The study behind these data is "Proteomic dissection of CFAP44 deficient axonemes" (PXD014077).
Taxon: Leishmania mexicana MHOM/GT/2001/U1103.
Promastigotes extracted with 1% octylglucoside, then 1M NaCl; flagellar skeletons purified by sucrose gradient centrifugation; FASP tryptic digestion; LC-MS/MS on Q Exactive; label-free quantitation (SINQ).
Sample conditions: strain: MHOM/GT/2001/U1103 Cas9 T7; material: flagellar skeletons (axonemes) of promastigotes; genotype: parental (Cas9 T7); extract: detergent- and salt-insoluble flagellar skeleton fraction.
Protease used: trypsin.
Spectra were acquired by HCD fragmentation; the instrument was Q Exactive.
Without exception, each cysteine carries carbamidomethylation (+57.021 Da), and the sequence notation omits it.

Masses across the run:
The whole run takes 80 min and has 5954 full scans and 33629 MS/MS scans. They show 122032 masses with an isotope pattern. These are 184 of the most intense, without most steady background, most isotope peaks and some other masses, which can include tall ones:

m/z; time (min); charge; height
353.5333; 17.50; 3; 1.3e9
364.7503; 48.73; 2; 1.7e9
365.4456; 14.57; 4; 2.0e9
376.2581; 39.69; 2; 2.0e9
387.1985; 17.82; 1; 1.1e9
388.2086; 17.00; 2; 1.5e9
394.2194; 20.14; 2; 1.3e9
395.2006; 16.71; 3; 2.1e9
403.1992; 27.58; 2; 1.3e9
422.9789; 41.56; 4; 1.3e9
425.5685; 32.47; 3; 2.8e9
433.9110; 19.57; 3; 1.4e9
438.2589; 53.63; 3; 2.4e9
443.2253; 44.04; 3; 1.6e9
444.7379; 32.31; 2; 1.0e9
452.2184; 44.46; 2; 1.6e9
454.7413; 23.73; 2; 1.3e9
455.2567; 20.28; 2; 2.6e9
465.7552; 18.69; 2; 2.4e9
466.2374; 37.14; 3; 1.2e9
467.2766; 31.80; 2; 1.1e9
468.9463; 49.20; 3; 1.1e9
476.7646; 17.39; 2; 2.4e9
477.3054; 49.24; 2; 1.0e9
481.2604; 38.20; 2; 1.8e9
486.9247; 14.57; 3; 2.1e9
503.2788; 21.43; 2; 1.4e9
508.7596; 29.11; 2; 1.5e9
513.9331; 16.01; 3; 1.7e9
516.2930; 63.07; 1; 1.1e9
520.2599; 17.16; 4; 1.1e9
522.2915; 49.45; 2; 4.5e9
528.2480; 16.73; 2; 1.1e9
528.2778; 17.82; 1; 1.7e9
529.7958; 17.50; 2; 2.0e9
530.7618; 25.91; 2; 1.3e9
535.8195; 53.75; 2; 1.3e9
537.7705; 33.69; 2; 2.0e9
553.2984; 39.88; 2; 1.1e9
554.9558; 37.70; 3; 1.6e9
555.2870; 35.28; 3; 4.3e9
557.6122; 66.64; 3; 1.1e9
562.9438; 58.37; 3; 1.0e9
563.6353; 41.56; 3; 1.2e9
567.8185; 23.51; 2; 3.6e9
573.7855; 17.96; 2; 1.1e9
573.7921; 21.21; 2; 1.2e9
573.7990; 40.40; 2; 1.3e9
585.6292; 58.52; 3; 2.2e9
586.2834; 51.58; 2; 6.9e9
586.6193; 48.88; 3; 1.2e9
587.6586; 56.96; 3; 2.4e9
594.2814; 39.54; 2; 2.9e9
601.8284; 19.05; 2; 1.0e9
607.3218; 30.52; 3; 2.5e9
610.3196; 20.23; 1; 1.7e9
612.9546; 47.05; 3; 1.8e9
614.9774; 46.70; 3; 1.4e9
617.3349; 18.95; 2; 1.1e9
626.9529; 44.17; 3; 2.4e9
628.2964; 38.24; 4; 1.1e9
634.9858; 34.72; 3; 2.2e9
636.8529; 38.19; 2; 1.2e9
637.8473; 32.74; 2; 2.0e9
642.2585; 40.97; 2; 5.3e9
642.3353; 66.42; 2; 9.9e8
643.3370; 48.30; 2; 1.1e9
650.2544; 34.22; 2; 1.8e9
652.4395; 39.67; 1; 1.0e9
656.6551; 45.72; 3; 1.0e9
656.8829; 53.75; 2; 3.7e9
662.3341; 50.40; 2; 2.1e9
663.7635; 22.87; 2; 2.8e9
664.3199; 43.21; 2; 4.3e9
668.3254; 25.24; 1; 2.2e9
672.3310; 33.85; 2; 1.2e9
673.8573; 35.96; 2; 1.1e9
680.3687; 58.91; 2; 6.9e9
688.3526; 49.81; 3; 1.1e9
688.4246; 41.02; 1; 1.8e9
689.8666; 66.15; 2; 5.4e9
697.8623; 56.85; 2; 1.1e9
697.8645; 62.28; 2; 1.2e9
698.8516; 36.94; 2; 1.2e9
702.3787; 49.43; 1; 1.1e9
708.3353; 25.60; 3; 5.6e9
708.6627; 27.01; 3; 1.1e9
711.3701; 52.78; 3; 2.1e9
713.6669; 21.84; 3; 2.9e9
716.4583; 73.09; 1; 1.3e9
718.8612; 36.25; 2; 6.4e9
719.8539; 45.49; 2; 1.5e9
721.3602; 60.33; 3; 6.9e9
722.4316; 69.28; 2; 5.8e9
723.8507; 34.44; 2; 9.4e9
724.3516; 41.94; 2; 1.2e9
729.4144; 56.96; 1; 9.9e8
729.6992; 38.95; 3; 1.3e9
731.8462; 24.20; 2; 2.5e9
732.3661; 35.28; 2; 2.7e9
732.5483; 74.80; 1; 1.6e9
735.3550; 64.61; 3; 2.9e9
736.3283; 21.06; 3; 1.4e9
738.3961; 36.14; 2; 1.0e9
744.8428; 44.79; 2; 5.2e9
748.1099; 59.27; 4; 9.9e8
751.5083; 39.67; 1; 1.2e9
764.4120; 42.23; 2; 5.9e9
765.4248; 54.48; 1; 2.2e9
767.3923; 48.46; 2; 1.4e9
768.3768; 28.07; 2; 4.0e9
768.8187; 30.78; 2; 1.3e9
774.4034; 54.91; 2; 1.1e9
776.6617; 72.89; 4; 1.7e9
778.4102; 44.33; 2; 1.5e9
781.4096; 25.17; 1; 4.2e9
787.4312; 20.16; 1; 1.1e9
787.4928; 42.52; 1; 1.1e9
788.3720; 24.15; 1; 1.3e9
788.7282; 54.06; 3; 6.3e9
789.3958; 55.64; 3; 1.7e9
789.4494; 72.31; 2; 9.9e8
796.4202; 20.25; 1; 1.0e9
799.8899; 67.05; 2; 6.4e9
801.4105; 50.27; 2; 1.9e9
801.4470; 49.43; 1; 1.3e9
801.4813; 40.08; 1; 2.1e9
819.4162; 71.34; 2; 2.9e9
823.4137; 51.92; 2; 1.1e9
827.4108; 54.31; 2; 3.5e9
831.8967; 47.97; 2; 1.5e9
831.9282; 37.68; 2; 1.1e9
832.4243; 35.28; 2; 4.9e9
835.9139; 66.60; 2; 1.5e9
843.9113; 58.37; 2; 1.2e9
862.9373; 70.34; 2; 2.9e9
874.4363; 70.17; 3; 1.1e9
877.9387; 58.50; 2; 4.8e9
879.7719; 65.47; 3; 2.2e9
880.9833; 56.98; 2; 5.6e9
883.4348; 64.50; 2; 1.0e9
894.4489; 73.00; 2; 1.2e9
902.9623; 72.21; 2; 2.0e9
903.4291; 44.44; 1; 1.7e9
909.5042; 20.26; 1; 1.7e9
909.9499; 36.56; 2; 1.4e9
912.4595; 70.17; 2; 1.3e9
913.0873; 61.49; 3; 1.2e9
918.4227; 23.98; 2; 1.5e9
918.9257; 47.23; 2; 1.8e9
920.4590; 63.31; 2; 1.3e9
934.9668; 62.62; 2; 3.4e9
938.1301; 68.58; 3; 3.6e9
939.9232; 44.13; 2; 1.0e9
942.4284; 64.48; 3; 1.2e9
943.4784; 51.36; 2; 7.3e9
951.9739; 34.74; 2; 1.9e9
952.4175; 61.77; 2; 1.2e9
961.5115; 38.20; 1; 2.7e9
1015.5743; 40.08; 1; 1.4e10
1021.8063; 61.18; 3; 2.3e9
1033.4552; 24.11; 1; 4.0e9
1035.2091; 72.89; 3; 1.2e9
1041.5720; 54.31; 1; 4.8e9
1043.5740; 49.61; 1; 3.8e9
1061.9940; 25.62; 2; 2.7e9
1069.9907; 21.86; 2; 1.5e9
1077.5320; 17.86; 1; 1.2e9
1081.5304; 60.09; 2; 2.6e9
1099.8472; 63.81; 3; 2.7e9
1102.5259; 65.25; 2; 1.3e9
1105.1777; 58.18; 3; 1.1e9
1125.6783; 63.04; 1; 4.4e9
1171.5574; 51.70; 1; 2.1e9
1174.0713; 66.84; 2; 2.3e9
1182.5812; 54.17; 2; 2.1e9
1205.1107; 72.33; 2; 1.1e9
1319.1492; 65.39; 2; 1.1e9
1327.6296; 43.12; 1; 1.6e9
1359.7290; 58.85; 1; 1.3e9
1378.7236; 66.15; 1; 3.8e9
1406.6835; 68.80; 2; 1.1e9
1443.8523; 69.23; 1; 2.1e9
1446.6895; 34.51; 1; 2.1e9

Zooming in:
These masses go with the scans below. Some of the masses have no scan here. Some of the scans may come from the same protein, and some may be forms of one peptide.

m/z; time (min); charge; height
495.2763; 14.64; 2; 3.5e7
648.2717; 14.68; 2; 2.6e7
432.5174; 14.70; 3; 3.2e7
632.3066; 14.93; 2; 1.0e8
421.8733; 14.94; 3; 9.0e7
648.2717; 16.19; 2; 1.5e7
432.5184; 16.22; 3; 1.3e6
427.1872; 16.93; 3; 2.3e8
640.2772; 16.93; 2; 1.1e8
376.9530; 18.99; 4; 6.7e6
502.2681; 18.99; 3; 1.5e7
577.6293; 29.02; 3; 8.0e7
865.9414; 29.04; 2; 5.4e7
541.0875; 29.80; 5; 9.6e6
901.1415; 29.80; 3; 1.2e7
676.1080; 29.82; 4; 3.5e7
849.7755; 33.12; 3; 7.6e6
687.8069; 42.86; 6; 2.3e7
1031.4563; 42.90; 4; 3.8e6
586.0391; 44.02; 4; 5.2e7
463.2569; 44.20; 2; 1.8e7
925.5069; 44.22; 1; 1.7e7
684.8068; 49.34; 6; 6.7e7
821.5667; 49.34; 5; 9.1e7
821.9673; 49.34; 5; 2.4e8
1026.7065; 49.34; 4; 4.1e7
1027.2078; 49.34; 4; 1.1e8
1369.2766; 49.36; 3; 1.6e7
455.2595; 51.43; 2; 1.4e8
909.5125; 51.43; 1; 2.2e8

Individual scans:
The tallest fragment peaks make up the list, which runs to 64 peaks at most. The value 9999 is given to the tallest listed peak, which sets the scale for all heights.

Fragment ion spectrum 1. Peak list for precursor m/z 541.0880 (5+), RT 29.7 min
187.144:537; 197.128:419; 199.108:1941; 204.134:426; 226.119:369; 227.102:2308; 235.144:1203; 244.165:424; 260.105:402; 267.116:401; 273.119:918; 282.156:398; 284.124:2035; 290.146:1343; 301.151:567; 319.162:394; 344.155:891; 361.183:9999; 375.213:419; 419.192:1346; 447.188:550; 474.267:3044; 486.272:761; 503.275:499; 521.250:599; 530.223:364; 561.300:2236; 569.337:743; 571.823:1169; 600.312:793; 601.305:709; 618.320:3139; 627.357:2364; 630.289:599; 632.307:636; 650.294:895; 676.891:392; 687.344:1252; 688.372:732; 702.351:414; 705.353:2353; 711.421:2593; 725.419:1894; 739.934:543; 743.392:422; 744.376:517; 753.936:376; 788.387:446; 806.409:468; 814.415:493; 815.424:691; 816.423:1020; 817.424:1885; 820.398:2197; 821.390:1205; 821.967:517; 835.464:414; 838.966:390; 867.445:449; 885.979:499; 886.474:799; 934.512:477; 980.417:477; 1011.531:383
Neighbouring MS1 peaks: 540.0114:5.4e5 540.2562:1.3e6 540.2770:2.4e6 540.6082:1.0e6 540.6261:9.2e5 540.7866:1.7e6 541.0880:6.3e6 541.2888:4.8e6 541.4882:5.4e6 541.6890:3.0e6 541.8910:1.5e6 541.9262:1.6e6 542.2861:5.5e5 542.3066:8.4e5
Match: RNATSATIRGPKPVPEGYTSGSIADR (confident)
Identified fragments: 197.128: int(PV); 199.108: int(PE-CO); 227.102: int(PE); 273.119: y_2-NH3; 284.124: int(PEG); 290.146: y_2; 344.155: y_3-NH3; 361.183: y_3; 447.188: int(PEGY); 474.267: y_4; 486.272: b_9++; 561.300: y_5; 600.312: y_6-H2O; 601.305: b_6; 618.320: y_6; 627.357: b_12++; 687.344: y_7-H2O; 702.351: b_7; 705.353: y_7; 725.419: b_14++; 743.392: b_22+++; 788.387: y_8-H2O; 1011.531: b_10-NH3

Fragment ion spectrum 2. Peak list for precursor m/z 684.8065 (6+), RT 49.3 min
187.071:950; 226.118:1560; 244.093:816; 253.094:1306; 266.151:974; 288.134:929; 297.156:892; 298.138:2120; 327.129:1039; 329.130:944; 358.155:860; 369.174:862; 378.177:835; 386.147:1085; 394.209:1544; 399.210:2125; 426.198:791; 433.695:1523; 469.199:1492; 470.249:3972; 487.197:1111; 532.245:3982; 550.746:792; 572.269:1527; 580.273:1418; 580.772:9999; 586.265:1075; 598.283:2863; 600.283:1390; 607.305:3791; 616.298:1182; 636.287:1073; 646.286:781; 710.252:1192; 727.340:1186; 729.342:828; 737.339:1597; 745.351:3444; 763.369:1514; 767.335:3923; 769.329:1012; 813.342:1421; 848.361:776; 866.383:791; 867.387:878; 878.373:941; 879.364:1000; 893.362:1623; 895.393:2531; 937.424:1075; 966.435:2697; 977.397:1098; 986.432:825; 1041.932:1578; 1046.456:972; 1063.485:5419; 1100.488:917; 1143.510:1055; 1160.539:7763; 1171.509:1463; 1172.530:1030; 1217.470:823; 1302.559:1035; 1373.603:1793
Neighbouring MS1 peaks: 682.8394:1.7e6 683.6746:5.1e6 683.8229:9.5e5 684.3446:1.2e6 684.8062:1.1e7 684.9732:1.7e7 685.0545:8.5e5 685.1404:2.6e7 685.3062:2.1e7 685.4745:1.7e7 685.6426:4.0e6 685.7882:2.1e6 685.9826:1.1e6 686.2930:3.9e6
Match: TAVGEGTFVPGACTIHEAYAMAHDCPAEPPAQCHASHR (probable)
Identified fragments: 187.071: int(GE); 226.118: int(PGA); 244.093: int(GEG); 253.094: int(HD); 266.151: int(PPA); 297.156: int(PAQ); 298.138: int(PAE); 329.130: int(CPA); 386.147: int(PGAC); 394.209: int(PPAQ); 399.210: y_3; 470.249: y_4; 487.197: int(PGACT); 532.245: y_9++; 572.269: y_10-NH3++; 580.772: y_10++; 598.283: b_7-H2O; 600.283: int(PGACTI); 607.305: y_5; 616.298: b_7; 636.287: y_11-H2O++; 729.342: y_13++; 745.351: b_8-H2O; 763.369: b_8; 767.335: y_6; 769.329: y_20+++; 878.373: y_7-NH3; 895.393: y_7; 966.435: y_8; 1046.456: y_9-NH3; 1063.485: y_9; 1143.510: y_10-NH3; 1160.539: y_10

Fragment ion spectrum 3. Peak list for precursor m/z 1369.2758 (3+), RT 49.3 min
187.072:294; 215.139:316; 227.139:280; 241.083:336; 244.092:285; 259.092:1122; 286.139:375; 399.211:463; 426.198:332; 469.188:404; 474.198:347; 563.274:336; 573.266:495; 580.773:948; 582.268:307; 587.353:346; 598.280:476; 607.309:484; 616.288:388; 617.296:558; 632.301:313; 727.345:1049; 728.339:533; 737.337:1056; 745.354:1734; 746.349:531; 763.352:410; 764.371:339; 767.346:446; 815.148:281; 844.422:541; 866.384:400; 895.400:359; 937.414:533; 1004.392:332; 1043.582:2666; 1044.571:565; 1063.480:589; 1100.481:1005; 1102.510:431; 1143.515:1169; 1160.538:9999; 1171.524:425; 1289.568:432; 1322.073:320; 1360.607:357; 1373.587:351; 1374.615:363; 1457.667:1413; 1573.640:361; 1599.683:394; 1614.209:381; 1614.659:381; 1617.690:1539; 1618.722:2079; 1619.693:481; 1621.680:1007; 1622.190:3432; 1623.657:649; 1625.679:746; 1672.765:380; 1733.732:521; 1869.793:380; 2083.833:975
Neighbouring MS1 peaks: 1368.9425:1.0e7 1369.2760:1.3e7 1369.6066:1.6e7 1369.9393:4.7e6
Match: TAVGEGTFVPGACTIHEAYAMAHDCPAEPPAQCHASHR as its M+2 isotope (probable)
Identified fragments: 187.072: int(GE); 215.139: int(TI); 244.092: int(GEG); 286.139: int(VGE); 399.211: y_3; 580.773: y_10++; 598.280: b_7-H2O; 607.309: y_5; 616.288: b_7; 617.296: b_7 13C; 745.354: b_8-H2O; 763.352: b_8; 767.346: y_6; 844.422: b_9-H2O; 895.400: y_7; 1063.480: y_9; 1143.515: y_10-NH3; 1160.538: y_10; 1289.568: y_11; 1322.073: y_23++; 1360.607: y_12; 1457.667: y_13; 1599.683: y_14-H2O; 1617.690: y_14; 1621.680: y_29++; 1622.190: y_29++ 13C; 1869.793: y_16

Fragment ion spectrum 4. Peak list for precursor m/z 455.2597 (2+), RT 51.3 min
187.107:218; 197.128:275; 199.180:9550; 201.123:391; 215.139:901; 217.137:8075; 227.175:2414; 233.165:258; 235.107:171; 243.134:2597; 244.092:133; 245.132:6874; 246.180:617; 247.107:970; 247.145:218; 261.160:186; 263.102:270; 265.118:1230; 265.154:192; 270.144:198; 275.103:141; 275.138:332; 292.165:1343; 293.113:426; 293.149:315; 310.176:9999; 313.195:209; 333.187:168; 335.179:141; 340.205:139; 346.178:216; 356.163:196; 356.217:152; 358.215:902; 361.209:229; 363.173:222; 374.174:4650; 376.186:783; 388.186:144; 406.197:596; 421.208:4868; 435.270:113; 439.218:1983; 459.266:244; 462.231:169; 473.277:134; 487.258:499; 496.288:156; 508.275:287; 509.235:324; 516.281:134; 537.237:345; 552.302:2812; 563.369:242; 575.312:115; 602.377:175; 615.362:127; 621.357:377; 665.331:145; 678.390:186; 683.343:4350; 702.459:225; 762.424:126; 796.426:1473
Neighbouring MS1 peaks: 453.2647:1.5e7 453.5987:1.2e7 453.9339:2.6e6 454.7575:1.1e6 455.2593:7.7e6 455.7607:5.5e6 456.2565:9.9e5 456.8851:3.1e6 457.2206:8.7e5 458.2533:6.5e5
Match: LLMLEYK (confident)
Identified fragments: 199.180: a_2; 215.139: int(LE-CO); 217.137: int(LM-CO); 227.175: b_2; 243.134: int(LE); 245.132: int(LM); 265.118: int(EY-CO); 275.103: int(EY-H2O); 292.165: y_2-H2O; 293.113: int(EY); 293.149: y_2-NH3; 310.176: y_2; 340.205: b_3-H2O; 356.163: int(MLE-H2O); 358.215: b_3; 374.174: int(MLE); 388.186: int(LEY-H2O); 406.197: int(LEY); 421.208: y_3-H2O; 439.218: y_3; 487.258: int(LMLE); 537.237: int(MLEY); 552.302: y_4; 665.331: y_5-H2O; 683.343: y_5; 796.426: y_6

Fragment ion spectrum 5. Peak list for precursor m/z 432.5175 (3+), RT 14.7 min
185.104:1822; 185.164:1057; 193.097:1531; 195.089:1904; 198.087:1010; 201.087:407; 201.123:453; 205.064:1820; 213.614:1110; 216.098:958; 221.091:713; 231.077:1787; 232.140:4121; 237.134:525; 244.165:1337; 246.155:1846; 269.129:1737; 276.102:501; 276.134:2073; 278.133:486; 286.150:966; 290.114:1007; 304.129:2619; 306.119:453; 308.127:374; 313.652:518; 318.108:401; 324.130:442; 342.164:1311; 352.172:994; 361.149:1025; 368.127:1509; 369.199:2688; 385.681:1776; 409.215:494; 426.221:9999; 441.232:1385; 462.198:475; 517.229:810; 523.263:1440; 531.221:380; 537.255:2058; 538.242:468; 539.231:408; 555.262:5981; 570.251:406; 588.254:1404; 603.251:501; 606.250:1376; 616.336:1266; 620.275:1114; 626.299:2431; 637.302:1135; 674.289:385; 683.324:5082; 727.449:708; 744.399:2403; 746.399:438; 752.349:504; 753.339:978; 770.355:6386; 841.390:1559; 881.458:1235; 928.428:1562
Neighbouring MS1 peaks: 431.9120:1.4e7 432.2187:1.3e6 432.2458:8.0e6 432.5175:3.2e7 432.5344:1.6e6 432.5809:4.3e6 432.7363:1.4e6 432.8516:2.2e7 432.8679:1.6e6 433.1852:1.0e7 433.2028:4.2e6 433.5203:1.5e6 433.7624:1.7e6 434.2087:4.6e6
Match: M(ox)GYSASGAEGHGR (confident)
Identified fragments: 185.104: y_3++; 193.097: int(GY-CO); 195.089: int(GH); 198.087: int(ASG-H2O); 201.087: int(AE); 205.064: b_2; 213.614: y_4++; 216.098: int(ASG); 221.091: int(GY); 232.140: y_2; 269.129: y_5-H2O++; 278.133: y_5++; 304.129: b_3-CH4SO; 306.119: int(EGH-H2O); 313.652: y_6++; 324.130: int(EGH); 342.164: y_7++; 352.172: y_3-NH3; 368.127: b_3; 369.199: y_3; 385.681: y_8++; 426.221: y_4; 462.198: b_5-CH4SO; 537.255: y_5-H2O; 538.242: y_5-NH3; 555.262: y_5; 606.250: b_7-CH4SO; 626.299: y_6; 683.324: y_7; 752.349: y_8-H2O; 770.355: y_8; 841.390: y_9; 928.428: y_10

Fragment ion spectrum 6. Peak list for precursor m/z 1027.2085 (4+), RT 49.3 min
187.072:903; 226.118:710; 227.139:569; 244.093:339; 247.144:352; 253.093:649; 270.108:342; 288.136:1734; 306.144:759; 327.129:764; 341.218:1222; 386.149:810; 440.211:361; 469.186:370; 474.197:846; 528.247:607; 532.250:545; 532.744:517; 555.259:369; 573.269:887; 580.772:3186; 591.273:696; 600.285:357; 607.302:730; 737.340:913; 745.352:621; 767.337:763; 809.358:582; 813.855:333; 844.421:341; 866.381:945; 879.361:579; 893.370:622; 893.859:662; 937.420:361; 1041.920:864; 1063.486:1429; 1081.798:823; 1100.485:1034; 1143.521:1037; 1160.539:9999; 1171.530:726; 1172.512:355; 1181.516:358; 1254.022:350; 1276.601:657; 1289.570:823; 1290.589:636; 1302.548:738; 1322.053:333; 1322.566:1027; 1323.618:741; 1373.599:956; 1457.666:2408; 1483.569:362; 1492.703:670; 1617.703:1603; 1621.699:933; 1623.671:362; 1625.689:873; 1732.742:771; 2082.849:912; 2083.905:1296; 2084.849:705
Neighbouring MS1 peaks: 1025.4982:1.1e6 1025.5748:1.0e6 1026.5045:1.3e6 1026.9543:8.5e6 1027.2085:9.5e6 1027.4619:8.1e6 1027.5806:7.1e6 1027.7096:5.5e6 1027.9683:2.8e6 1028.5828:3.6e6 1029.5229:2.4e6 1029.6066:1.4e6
Match: TAVGEGTFVPGACTIHEAYAMAHDCPAEPPAQCHASHR as its M+2 isotope (probable)
Identified fragments: 187.072: int(GE); 226.118: int(PGA); 244.093: int(GEG); 247.144: int(FV); 253.093: int(HD); 288.136: int(GTF-H2O); 306.144: int(GTF); 386.149: int(PGAC); 440.211: b_5-H2O; 532.250: y_9++; 580.772: y_10++; 600.285: int(PGACTI); 607.302: y_5; 745.352: b_8-H2O; 767.337: y_6; 809.358: y_14++; 844.421: b_9-H2O; 1063.486: y_9; 1143.521: y_10-NH3; 1160.539: y_10; 1289.570: y_11; 1322.053: y_23++; 1322.566: y_23++ 13C; 1457.666: y_13; 1617.703: y_14; 1621.699: y_29++; 1732.742: y_15

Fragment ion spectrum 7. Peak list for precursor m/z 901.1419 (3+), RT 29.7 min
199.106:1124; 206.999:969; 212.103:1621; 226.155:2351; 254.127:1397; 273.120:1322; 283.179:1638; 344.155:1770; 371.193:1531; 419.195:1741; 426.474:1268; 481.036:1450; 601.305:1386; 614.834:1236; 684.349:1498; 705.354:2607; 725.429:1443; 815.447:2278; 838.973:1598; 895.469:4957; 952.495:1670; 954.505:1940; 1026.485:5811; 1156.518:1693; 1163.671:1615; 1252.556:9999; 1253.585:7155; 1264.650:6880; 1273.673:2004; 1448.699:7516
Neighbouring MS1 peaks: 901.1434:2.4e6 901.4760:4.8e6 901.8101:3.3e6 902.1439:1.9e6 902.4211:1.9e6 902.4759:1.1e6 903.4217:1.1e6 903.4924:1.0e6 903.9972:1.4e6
Match: RNATSATIRGPKPVPEGYTSGSIADR (possible)
Identified fragments: 226.155: int(PK); 254.127: b_2-NH3; 273.120: y_2-NH3; 283.179: int(GPK); 344.155: y_3-NH3; 601.305: b_6; 684.349: b_7-H2O; 705.354: y_7; 815.447: b_8; 895.469: precursor-NH3+++; 954.505: b_9-NH3; 1026.485: y_10; 1264.650: y_25-NH3++; 1448.699: y_14

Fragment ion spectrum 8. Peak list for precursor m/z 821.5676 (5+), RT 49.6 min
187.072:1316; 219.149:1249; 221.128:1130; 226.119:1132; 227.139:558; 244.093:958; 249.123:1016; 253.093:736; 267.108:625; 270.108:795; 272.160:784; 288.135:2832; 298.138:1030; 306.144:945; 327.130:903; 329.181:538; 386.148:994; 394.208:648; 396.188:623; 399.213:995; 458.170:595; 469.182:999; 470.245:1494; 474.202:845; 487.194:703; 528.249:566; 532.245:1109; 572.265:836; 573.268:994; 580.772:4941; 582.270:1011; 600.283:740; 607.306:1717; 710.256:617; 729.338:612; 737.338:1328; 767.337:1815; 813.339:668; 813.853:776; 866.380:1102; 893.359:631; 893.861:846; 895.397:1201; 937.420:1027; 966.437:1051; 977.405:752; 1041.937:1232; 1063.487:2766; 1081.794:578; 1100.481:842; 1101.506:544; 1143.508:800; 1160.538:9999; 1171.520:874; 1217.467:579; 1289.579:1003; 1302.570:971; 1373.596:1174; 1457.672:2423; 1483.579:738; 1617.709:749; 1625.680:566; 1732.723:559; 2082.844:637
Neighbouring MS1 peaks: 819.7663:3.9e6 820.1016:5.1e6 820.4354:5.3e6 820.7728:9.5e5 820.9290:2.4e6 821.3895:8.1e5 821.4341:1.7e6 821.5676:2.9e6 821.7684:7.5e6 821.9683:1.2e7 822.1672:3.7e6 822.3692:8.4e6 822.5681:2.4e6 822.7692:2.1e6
The same neutral mass as scan 2, at another charge and at about the same time. The peaks in common include scan 2's y_6, y_7, y_8, y_9, y_9++, y_10, y_10++ and y_13++.
Match: TAVGEGTFVPGACTIHEAYAMAHDCPAEPPAQCHASHR (probable)
Identified fragments: 187.072: int(GE); 221.128: int(TF-CO); 226.119: int(PGA); 244.093: int(GEG); 249.123: int(TF); 253.093: int(HD); 267.108: int(HE); 272.160: b_3; 288.135: int(GTF-H2O); 298.138: int(PAE); 306.144: int(GTF); 329.181: b_4; 386.148: int(PGAC); 394.208: int(PPAQ); 399.213: y_3; 458.170: int(CPAE); 470.245: y_4; 487.194: int(PGACT); 532.245: y_9++; 572.265: y_10-NH3++; 580.772: y_10++; 600.283: int(PGACTI); 607.306: y_5; 729.338: y_13++; 767.337: y_6; 895.397: y_7; 966.437: y_8; 1063.487: y_9; 1143.508: y_10-NH3; 1160.538: y_10; 1289.579: y_11; 1457.672: y_13; 1617.709: y_14; 1732.723: y_15

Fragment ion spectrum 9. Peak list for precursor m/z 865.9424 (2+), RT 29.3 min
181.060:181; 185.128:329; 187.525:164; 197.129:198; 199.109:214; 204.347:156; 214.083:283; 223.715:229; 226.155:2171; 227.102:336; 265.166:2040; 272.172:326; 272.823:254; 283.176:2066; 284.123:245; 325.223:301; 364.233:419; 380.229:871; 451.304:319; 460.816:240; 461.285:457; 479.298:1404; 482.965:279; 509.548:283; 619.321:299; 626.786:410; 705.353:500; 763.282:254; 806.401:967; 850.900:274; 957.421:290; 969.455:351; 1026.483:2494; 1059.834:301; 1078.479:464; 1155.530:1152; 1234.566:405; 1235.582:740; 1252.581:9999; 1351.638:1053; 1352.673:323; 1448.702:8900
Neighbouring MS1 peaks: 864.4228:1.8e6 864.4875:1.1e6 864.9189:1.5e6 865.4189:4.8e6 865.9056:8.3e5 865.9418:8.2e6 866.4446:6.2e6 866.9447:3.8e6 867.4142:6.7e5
Match: GPKPVPEGYTSGSIADR (confident)
Identified fragments: 185.128: int(IA); 197.129: int(PV); 199.109: int(PE-CO); 226.155: int(PK); 227.102: int(PE); 265.166: b_3-H2O; 283.176: b_3; 284.123: int(PEG); 325.223: int(KPV); 380.229: b_4; 451.304: a_5; 461.285: b_5-H2O; 479.298: b_5; 626.786: y_12++; 705.353: y_7; 806.401: y_8; 969.455: y_9; 1026.483: y_10; 1155.530: y_11; 1234.566: y_12-H2O; 1252.581: y_12; 1351.638: y_13; 1352.673: b_14-H2O; 1448.702: y_14

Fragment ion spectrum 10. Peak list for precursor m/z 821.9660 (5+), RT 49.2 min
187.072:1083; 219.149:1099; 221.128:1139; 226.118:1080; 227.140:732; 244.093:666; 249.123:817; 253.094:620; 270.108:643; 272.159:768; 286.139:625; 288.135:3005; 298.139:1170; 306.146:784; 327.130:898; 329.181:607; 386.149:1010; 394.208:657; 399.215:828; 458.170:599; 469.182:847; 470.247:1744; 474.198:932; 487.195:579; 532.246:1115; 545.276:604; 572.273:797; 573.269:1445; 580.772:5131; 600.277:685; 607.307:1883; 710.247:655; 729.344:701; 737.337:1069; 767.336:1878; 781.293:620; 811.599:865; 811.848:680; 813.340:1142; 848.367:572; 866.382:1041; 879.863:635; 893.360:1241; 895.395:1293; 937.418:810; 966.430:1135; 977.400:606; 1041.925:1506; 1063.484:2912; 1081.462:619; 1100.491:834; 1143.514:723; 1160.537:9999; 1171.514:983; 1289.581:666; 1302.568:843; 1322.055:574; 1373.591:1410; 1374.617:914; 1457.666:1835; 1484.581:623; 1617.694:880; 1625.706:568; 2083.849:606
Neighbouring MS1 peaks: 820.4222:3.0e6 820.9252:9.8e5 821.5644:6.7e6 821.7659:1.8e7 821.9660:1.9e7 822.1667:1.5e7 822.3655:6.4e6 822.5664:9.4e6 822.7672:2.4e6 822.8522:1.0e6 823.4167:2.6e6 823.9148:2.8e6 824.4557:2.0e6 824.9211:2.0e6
Match: TAVGEGTFVPGACTIHEAYAMAHDCPAEPPAQCHASHR as its M+2 isotope (probable)
Identified fragments: 187.072: int(GE); 221.128: int(TF-CO); 226.118: int(PGA); 244.093: int(GEG); 249.123: int(TF); 253.094: int(HD); 272.159: b_3; 286.139: int(VGE); 288.135: int(GTF-H2O); 298.139: int(PAE); 306.146: int(GTF); 329.181: b_4; 386.149: int(PGAC); 394.208: int(PPAQ); 458.170: int(CPAE); 470.247: y_4; 487.195: int(PGACT); 532.246: y_9++; 580.772: y_10++; 600.277: int(PGACTI); 607.307: y_5; 729.344: y_13++; 767.336: y_6; 895.395: y_7; 966.430: y_8; 1063.484: y_9; 1081.462: y_29+++; 1143.514: y_10-NH3; 1160.537: y_10; 1289.581: y_11; 1322.055: y_23++; 1457.666: y_13; 1617.694: y_14

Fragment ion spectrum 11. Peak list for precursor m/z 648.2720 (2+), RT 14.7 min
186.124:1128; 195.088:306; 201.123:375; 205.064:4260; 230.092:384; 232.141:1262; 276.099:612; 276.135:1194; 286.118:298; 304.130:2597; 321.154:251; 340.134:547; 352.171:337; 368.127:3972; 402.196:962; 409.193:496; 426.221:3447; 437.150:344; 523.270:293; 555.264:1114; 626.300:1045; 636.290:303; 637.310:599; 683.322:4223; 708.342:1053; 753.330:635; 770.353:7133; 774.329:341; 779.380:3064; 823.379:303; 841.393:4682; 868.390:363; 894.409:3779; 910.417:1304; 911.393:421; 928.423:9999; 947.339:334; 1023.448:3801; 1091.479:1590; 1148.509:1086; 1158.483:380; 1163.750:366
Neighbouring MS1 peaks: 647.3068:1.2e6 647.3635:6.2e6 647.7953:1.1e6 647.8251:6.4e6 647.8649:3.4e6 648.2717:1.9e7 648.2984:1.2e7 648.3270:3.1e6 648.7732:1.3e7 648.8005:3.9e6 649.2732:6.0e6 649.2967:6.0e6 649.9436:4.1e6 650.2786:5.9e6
The same neutral mass as scan 5, at another charge and at about the same time. Shared peaks include that scan's y_2, y_4, y_5, y_6, y_7, y_8, y_9 and y_10.
Match: M(ox)GYSASGAEGHGR (probable)
Identified fragments: 195.088: int(GH); 205.064: b_2; 232.141: y_2; 304.130: b_3-CH4SO; 340.134: a_3; 352.171: y_3-NH3; 368.127: b_3; 409.193: y_4-NH3; 426.221: y_4; 437.150: b_4-H2O; 555.264: y_5; 626.300: y_6; 683.322: y_7; 753.330: y_8-NH3; 770.353: y_8; 823.379: y_9-H2O; 841.393: y_9; 910.417: y_10-H2O; 911.393: y_10-NH3; 928.423: y_10; 1091.479: y_11; 1148.509: y_12

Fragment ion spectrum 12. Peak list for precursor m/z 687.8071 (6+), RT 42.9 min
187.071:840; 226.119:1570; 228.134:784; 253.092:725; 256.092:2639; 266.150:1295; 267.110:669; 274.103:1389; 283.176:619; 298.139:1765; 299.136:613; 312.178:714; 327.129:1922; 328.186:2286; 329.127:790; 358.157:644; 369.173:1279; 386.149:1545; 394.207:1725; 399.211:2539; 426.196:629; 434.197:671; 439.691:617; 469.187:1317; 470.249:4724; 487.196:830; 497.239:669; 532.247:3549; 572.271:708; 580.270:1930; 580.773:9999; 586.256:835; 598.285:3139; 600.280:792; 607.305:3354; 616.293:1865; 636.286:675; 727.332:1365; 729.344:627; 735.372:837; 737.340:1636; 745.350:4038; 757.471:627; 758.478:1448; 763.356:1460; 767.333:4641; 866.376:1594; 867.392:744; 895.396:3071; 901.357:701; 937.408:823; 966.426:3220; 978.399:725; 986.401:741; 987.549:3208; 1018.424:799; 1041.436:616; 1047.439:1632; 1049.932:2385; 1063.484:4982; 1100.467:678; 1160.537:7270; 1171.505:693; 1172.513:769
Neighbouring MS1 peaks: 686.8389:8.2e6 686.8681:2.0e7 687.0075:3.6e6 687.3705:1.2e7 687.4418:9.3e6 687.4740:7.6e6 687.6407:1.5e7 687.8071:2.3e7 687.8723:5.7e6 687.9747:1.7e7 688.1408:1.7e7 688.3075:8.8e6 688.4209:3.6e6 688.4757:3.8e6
Match: TAVGEGTFVPGACTIHEAYAM(ox)AHDCPAEPPAQCHASHR as its M+2 isotope (probable)
Identified fragments: 187.071: int(GE); 226.119: int(PGA); 228.134: int(AVG); 253.092: int(HD); 266.150: int(PPA); 267.110: int(HE); 298.139: int(PAE); 299.136: y_7+++; 312.178: y_2; 329.127: int(CPA); 386.149: int(PGAC); 394.207: int(PPAQ); 399.211: y_3; 439.691: y_7-NH3++; 470.249: y_4; 487.196: int(PGACT); 497.239: b_6-H2O; 532.247: y_9++; 580.773: y_10++; 598.285: b_7-H2O; 600.280: int(PGACTI); 607.305: y_5; 616.293: b_7; 636.286: y_11-H2O++; 729.344: y_13++; 745.350: b_8-H2O; 763.356: b_8; 767.333: y_6; 895.396: y_7; 966.426: y_8; 1063.484: y_9; 1160.537: y_10

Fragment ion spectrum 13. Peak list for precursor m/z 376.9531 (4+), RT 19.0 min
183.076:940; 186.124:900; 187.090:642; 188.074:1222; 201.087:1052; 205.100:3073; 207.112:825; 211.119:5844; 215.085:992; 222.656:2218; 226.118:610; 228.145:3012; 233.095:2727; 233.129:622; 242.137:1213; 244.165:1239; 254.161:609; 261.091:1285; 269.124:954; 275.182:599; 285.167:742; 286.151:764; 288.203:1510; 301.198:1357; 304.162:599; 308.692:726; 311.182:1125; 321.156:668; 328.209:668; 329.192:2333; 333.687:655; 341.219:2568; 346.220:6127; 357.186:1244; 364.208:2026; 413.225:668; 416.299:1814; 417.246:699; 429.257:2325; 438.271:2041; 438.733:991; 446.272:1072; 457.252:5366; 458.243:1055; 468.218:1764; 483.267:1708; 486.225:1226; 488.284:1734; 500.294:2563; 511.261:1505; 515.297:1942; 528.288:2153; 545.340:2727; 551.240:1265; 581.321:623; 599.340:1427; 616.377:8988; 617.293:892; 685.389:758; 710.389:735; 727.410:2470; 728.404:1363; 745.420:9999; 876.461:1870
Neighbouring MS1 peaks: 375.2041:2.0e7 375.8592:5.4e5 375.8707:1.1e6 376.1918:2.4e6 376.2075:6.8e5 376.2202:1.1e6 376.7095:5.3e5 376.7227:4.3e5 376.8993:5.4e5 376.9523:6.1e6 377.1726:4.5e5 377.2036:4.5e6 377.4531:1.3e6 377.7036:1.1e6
Match: ARTQATMEAERLK (confident)
Identified fragments: 183.076: int(EA-H2O); 201.087: int(EA); 205.100: int(TM-CO); 211.119: b_2-NH3; 215.085: int(TM-H2O); 228.145: b_2; 233.095: int(TM); 261.091: int(ME); 286.151: int(ER); 301.198: a_3; 308.692: y_5++; 311.182: b_3-H2O; 329.192: b_3; 357.186: int(AER); 364.208: y_6-H2O++; 416.299: y_3; 429.257: a_4; 438.733: y_7++; 457.252: b_4; 500.294: a_5; 511.261: b_5-NH3; 528.288: b_5; 545.340: y_4; 616.377: y_5; 727.410: y_6-H2O; 745.420: y_6; 876.461: y_7

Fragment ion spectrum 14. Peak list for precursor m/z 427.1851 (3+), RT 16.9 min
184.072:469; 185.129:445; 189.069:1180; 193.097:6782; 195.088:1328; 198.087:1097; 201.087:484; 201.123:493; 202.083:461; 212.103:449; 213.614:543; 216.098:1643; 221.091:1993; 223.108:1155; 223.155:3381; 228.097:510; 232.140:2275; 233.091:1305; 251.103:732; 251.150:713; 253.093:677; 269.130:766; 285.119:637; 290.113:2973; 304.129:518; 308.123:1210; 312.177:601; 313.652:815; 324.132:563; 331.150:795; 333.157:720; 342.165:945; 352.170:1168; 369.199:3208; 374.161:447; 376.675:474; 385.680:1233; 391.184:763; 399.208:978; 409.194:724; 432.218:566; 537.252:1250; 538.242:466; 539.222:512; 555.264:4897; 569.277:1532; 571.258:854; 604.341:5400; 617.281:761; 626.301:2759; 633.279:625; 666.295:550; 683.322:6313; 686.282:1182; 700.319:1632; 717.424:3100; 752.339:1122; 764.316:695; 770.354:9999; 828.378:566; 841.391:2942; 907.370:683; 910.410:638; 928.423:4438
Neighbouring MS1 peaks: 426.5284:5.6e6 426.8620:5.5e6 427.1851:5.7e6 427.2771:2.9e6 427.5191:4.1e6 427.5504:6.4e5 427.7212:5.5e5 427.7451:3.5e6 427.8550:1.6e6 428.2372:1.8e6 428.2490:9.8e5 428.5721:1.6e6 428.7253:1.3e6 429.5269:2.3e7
Against scan 11, the neutral mass is about 16.00 Da lighter. The peaks in common include scan 11's y_2, y_5, y_6, y_7, y_8, y_9 and y_10. Moved by the same mass: scan 11's b_2 to 189.069.
Match: MGYSASGAEGHGR (probable)
Identified fragments: 189.069: b_2; 193.097: int(GY-CO); 195.088: int(GH); 198.087: int(ASG-H2O); 201.087: int(AE); 213.614: y_4++; 216.098: int(ASG); 221.091: int(GY); 223.108: int(YS-CO); 232.140: y_2; 233.091: int(YS-H2O); 251.103: int(YS); 269.130: y_5-H2O++; 290.113: int(GYS-H2O); 308.123: int(GYS); 313.652: y_6++; 324.132: int(EGH); 333.157: y_7-H2O++; 342.165: y_7++; 352.170: y_3-NH3; 369.199: y_3; 376.675: y_8-H2O++; 385.680: y_8++; 409.194: y_4-NH3; 537.252: y_5-H2O; 538.242: y_5-NH3; 555.264: y_5; 626.301: y_6; 666.295: y_7-NH3; 683.322: y_7; 752.339: y_8-H2O; 770.354: y_8; 841.391: y_9; 910.410: y_10-H2O; 928.423: y_10

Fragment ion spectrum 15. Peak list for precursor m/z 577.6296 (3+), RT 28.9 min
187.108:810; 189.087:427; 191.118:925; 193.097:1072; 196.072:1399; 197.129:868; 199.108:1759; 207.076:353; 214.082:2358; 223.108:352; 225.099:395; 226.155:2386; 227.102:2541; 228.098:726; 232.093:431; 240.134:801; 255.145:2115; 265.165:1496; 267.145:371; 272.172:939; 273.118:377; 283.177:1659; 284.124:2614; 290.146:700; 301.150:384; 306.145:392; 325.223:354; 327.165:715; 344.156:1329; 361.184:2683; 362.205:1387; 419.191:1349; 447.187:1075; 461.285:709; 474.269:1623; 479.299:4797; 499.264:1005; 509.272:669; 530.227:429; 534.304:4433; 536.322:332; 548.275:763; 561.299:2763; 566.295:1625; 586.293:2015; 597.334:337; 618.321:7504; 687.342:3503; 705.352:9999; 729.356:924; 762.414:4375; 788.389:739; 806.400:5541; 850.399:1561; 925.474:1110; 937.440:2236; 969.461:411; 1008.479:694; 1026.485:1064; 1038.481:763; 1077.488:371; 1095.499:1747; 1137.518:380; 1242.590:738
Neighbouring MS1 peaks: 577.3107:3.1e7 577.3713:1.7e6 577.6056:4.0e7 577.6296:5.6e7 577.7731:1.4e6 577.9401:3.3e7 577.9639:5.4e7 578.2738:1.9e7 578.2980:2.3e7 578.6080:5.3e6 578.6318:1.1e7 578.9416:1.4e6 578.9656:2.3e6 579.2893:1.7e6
Same neutral mass as scan 9, at another charge and at about the same time. Recurring here: that scan's b_3, b_5, y_7, y_8, y_9 and y_10.
Match: GPKPVPEGYTSGSIADR (confident)
Identified fragments: 189.087: int(TS); 197.129: int(PV); 199.108: int(PE-CO); 226.155: int(PK); 227.102: int(PE); 265.165: b_3-H2O; 273.118: y_2-NH3; 283.177: b_3; 284.124: int(PEG); 290.146: y_2; 301.150: y_6-NH3++; 325.223: int(KPV); 344.156: y_3-NH3; 361.184: y_3; 447.187: int(PEGY); 461.285: b_5-H2O; 474.269: y_4; 479.299: b_5; 548.275: b_11-H2O++; 561.299: y_5; 618.321: y_6; 687.342: y_7-H2O; 705.352: y_7; 762.414: b_8; 788.389: y_8-H2O; 806.400: y_8; 925.474: b_9; 969.461: y_9; 1008.479: y_10-H2O; 1026.485: y_10; 1137.518: y_11-H2O
Likely interfering peptide: GSSVSAFGTSYTSHSGAK, charge 3, m/z 577.61; its peaks: 232.093: b_3; 362.205: y_4; 499.264: y_5; 586.293: y_6; 850.399: y_8; 937.440: y_9; 1038.481: y_10; 1095.499: y_11

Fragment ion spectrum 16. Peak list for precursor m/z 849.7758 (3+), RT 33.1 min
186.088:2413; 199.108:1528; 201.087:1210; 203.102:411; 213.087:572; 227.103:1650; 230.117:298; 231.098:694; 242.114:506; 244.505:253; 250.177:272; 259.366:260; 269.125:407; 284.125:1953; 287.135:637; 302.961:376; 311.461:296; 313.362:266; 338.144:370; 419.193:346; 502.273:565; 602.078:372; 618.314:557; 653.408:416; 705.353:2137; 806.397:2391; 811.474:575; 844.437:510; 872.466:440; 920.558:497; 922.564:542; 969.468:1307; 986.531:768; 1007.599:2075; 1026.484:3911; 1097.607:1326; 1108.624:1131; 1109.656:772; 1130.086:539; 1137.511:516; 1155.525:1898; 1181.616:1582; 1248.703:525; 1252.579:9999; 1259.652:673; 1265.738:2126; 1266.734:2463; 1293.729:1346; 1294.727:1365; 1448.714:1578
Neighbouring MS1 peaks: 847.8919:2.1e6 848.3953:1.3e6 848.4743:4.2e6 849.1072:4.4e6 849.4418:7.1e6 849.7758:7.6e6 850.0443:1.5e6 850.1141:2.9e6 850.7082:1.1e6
Match: NATSATIRGPKPVPEGYTSGSIADR as its M+2 isotope (probable)
Identified fragments: 186.088: b_2; 199.108: int(PE-CO); 227.103: int(PE); 269.125: b_3-H2O; 284.125: int(PEG); 287.135: b_3; 618.314: y_6; 705.353: y_7; 806.397: y_8; 872.466: b_9; 969.468: y_9; 1026.484: y_10; 1097.607: b_11; 1130.086: y_22++; 1137.511: y_11-H2O; 1155.525: y_11; 1252.579: y_12; 1265.738: a_13; 1266.734: a_13 13C; 1293.729: b_13; 1294.727: b_13 13C; 1448.714: y_14

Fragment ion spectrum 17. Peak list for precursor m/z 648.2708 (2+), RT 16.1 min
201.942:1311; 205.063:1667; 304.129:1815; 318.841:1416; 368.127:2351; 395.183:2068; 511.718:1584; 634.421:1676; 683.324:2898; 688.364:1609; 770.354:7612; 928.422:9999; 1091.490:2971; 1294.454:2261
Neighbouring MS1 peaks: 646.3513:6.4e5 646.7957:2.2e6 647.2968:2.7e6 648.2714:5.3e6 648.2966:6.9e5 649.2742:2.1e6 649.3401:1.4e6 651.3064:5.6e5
The same precursor as scan 11. The peaks in common include scan 11's b_2, b_3, y_7, y_8, y_10 and y_11.
Match: M(ox)GYSASGAEGHGR (probable)
Identified fragments: 205.063: b_2; 304.129: b_3-CH4SO; 368.127: b_3; 683.324: y_7; 770.354: y_8; 928.422: y_10; 1091.490: y_11

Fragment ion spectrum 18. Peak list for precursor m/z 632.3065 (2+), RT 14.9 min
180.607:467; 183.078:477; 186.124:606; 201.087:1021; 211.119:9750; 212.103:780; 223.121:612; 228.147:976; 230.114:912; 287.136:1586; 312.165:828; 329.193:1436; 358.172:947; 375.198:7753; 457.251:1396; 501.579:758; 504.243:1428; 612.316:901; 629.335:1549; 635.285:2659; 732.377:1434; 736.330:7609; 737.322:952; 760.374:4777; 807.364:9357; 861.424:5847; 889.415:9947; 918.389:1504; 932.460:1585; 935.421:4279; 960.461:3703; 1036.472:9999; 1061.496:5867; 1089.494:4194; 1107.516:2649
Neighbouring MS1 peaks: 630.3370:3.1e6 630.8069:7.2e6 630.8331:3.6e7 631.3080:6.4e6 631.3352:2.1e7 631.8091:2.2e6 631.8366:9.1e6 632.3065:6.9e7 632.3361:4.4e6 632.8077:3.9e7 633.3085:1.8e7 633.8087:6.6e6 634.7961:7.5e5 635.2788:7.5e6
Relative to scan 13, the neutral mass is about 241.18 Da lighter. Shared peaks include that scan's b_2, b_3 and b_4. Moved by the same mass: that scan's y_5 to 375.198 (y_3 here), y_6 to 504.243 (y_4 here), y_7 to 635.285 (y_5 here).
Match: ARTQATMEAER (confident)
Identified fragments: 183.078: int(EA-H2O); 201.087: int(EA); 211.119: b_2-NH3; 212.103: int(TQ-H2O); 228.147: b_2; 230.114: int(TQ); 287.136: y_2-NH3; 312.165: b_3-NH3; 329.193: b_3; 358.172: y_3-NH3; 375.198: y_3; 457.251: b_4; 504.243: y_4; 612.316: b_6-NH3; 629.335: b_6; 635.285: y_5; 732.377: a_7; 736.330: y_6; 760.374: b_7; 807.364: y_7; 861.424: a_8; 889.415: b_8; 918.389: y_8-NH3; 932.460: a_9; 935.421: y_8; 960.461: b_9; 1036.472: y_9; 1061.496: a_10; 1089.494: b_10

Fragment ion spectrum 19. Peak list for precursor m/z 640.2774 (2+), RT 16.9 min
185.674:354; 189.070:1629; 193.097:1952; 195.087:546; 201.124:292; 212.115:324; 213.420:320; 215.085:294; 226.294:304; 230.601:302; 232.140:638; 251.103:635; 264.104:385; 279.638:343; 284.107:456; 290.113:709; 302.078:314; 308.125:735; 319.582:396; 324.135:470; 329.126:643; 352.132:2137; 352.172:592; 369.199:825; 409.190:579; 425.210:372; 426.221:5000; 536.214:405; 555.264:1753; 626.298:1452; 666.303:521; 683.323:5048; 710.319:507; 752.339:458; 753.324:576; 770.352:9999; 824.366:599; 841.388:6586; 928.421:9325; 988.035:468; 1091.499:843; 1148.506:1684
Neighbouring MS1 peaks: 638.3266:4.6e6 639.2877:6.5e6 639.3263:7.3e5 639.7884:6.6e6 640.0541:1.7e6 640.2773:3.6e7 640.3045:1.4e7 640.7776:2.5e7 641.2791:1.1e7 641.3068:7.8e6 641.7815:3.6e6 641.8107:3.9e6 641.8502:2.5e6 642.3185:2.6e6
The same neutral mass as scan 14, at another charge and at about the same time. Recurring here: scan 14's y_2, y_3, y_5, y_6, y_7, y_8, y_9 and y_10.
Match: MGYSASGAEGHGR (confident)
Identified fragments: 189.070: b_2; 195.087: int(GH); 232.140: y_2; 251.103: int(YS); 290.113: int(GYS-H2O); 308.125: int(GYS); 324.135: a_3; 352.132: b_3; 352.172: y_3-NH3; 369.199: y_3; 409.190: y_4-NH3; 426.221: y_4; 555.264: y_5; 626.298: y_6; 683.323: y_7; 752.339: y_8-H2O; 753.324: y_8-NH3; 770.352: y_8; 824.366: y_9-NH3; 841.388: y_9; 928.421: y_10; 1148.506: y_12

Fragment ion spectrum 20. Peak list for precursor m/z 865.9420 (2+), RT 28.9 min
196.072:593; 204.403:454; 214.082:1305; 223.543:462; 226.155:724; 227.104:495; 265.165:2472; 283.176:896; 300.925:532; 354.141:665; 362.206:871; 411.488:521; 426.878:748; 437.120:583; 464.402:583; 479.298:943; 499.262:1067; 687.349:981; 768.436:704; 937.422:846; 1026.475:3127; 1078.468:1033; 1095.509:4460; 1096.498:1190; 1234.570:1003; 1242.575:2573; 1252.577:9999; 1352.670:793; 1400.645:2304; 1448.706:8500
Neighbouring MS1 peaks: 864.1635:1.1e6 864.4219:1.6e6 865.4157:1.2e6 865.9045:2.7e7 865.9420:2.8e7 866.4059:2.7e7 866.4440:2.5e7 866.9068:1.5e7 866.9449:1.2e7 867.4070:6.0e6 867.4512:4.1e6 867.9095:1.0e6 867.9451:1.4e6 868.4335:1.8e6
The same precursor as scan 9 and at about the same time. The peaks in common include scan 9's b_3, b_5, y_10, y_12 and y_14.
Match: GPKPVPEGYTSGSIADR (possible)
Identified fragments: 226.155: int(PK); 227.104: int(PE); 265.165: b_3-H2O; 283.176: b_3; 479.298: b_5; 687.349: y_7-H2O; 1026.475: y_10; 1234.570: y_12-H2O; 1252.577: y_12; 1352.670: b_14-H2O; 1448.706: y_14
Likely interfering peptide: GSSVSAFGTSYTSHSGAK, charge 2, m/z 865.90; its peaks: 362.206: y_4; 499.262: y_5; 1095.509: y_11; 1242.575: y_12; 1400.645: y_14

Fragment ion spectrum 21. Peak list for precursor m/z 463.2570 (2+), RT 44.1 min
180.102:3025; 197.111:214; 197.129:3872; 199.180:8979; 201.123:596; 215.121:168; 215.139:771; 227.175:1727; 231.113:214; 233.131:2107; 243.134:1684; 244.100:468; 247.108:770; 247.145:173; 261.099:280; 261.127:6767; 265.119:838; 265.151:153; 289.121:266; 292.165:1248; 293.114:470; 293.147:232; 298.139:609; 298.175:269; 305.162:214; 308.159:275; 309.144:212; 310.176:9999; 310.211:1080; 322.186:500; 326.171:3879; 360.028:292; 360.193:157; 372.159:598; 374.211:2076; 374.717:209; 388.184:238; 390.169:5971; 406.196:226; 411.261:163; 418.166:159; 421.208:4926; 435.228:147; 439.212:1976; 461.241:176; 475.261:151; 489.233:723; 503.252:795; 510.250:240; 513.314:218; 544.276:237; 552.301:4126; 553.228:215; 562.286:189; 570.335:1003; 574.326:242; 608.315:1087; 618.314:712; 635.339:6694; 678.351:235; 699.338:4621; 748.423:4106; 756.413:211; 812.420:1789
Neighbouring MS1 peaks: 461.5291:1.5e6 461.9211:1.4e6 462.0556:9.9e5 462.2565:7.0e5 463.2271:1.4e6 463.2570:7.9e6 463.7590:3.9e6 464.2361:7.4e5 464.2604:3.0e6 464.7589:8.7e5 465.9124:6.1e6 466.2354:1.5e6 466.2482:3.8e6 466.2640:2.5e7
Relative to scan 4, this peptide measures about 15.99 Da heavier. The peaks in common include scan 4's b_2, y_2 and y_4. Shifted by that mass: scan 4's b_3 to 374.211, y_5 to 699.338, y_6 to 812.420.
Match: LLM(ox)LEYK (confident)
Identified fragments: 199.180: a_2; 215.139: int(LE-CO); 227.175: b_2; 233.131: int(LM(ox)-CO); 243.134: int(LE); 261.127: int(LM(ox)); 265.119: int(EY-CO); 292.165: y_2-H2O; 293.114: int(EY); 293.147: y_2-NH3; 310.176: y_2; 310.211: b_3-CH4SO; 372.159: int(M(ox)LE-H2O); 374.211: b_3; 388.184: int(LEY-H2O); 390.169: int(M(ox)LE); 406.196: int(LEY); 421.208: y_3-H2O; 503.252: int(LM(ox)LE); 552.301: y_4; 553.228: int(M(ox)LEY); 635.339: y_5-CH4SO; 699.338: y_5; 748.423: y_6-CH4SO; 812.420: y_6

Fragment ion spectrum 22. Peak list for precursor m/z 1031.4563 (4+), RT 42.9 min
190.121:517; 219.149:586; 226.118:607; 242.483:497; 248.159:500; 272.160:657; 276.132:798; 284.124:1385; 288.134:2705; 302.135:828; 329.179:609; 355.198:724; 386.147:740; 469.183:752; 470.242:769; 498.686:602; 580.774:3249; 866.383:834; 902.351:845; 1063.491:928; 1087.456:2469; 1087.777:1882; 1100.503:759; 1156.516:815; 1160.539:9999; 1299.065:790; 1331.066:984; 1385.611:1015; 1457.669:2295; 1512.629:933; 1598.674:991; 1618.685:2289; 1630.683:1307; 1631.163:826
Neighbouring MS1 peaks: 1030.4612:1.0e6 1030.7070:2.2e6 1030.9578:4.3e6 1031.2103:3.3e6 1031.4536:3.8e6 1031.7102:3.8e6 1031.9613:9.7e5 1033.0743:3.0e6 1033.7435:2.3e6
Match: TAVGEGTFVPGACTIHEAYAM(ox)AHDCPAEPPAQCHASHR as its M+3 isotope (possible)
Identified fragments: 226.118: int(PGA); 272.160: b_3; 329.179: b_4; 386.147: int(PGAC); 470.242: y_4; 580.774: y_10++; 1063.491: y_9; 1160.539: y_10; 1457.669: y_13

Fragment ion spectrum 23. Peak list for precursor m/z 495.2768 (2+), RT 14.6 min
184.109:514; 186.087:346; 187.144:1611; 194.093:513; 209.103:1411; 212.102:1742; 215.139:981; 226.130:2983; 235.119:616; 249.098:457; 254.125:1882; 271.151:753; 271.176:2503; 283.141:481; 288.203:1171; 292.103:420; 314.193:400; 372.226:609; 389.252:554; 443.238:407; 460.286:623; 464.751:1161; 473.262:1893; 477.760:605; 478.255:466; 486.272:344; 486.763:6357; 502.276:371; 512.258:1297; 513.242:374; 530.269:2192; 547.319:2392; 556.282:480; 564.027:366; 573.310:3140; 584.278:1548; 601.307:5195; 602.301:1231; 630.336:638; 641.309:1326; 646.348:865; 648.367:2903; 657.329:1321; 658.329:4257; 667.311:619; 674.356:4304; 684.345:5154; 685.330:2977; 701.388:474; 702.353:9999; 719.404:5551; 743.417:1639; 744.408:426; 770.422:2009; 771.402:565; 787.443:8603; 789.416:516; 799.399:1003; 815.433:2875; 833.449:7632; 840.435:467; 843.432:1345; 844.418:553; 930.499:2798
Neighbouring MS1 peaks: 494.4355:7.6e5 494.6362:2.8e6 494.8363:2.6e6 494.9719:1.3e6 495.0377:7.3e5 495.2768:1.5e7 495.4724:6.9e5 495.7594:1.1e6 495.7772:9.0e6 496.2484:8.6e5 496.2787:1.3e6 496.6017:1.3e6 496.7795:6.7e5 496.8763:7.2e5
Match: RNATSATIR (confident)
Identified fragments: 186.087: int(NA); 187.144: int(TI-CO); 215.139: int(TI); 254.125: b_2-NH3; 271.151: b_2; 271.176: y_2-NH3; 288.203: y_2; 314.193: a_3; 372.226: y_3-NH3; 389.252: y_3; 443.238: b_4; 460.286: y_4; 486.272: precursor-H2O++; 486.763: precursor-NH3++; 502.276: a_5; 512.258: b_5-H2O; 513.242: b_5-NH3; 530.269: b_5; 547.319: y_5; 573.310: a_6; 584.278: b_6-NH3; 601.307: b_6; 648.367: y_6; 674.356: a_7; 684.345: b_7-H2O; 685.330: b_7-NH3; 701.388: y_7-H2O; 702.353: b_7; 719.404: y_7; 787.443: a_8; 815.433: b_8; 833.449: y_8

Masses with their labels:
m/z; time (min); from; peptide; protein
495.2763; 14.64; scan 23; RNATSATIR; Uncharacterized protein (E9B2F7)
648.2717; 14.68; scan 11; M(ox)GYSASGAEGHGR; Uncharacterized protein (E9B2F7)
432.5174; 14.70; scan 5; M(ox)GYSASGAEGHGR; Uncharacterized protein (E9B2F7)
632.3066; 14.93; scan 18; ARTQATMEAER; Uncharacterized protein (E9B2F7)
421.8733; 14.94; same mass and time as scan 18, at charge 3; ARTQATMEAER; Uncharacterized protein (E9B2F7)
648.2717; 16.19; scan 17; M(ox)GYSASGAEGHGR; Uncharacterized protein (E9B2F7)
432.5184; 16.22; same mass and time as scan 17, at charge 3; M(ox)GYSASGAEGHGR; Uncharacterized protein (E9B2F7)
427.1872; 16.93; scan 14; MGYSASGAEGHGR; Uncharacterized protein (E9B2F7)
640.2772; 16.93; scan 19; MGYSASGAEGHGR; Uncharacterized protein (E9B2F7)
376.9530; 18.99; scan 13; ARTQATMEAERLK; Uncharacterized protein (E9B2F7)
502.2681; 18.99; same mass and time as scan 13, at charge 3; ARTQATMEAERLK; Uncharacterized protein (E9B2F7)
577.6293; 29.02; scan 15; GPKPVPEGYTSGSIADR; Uncharacterized protein (E9B2F7)
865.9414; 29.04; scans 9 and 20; GPKPVPEGYTSGSIADR; Uncharacterized protein (E9B2F7)
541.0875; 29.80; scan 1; RNATSATIRGPKPVPEGYTSGSIADR; Uncharacterized protein (E9B2F7)
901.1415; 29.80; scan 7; RNATSATIRGPKPVPEGYTSGSIADR (uncertain); Uncharacterized protein (E9B2F7), if the peptide is right
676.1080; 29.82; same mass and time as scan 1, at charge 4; RNATSATIRGPKPVPEGYTSGSIADR; Uncharacterized protein (E9B2F7)
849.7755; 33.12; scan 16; NATSATIRGPKPVPEGYTSGSIADR as its M+2 isotope; Uncharacterized protein (E9B2F7)
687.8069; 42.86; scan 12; TAVGEGTFVPGACTIHEAYAM(ox)AHDCPAEPPAQCHASHR as its M+2 isotope; Uncharacterized protein (E9B2F7)
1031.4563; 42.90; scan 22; TAVGEGTFVPGACTIHEAYAM(ox)AHDCPAEPPAQCHASHR as its M+3 isotope (uncertain); Uncharacterized protein (E9B2F7), if the peptide is right
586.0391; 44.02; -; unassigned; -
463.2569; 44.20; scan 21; LLM(ox)LEYK; Uncharacterized protein (E9B2F7)
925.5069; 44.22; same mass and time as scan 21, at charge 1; LLM(ox)LEYK; Uncharacterized protein (E9B2F7)
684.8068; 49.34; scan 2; TAVGEGTFVPGACTIHEAYAMAHDCPAEPPAQCHASHR; Uncharacterized protein (E9B2F7)
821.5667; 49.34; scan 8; TAVGEGTFVPGACTIHEAYAMAHDCPAEPPAQCHASHR; Uncharacterized protein (E9B2F7)
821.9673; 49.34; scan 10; TAVGEGTFVPGACTIHEAYAMAHDCPAEPPAQCHASHR as its M+2 isotope; Uncharacterized protein (E9B2F7)
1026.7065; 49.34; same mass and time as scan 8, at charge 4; TAVGEGTFVPGACTIHEAYAMAHDCPAEPPAQCHASHR; Uncharacterized protein (E9B2F7)
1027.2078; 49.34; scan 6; TAVGEGTFVPGACTIHEAYAMAHDCPAEPPAQCHASHR as its M+2 isotope; Uncharacterized protein (E9B2F7)
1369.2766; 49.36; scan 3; TAVGEGTFVPGACTIHEAYAMAHDCPAEPPAQCHASHR as its M+2 isotope; Uncharacterized protein (E9B2F7)
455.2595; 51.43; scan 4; LLMLEYK; Uncharacterized protein (E9B2F7)
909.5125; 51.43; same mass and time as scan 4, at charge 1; LLMLEYK; Uncharacterized protein (E9B2F7)

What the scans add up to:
- Scans 1, 2, 3, 4, 5, 6, 8, 9, 10, 11, 12, 13, 14, 15, 16, 17, 18, 19, 21 and 23: 9 peptides of Uncharacterized protein (LMXM_31_0360, E9B2F7). These scans cover residues 132-228 of its 366 residues. Scans 7, 20 and 22 may belong here too.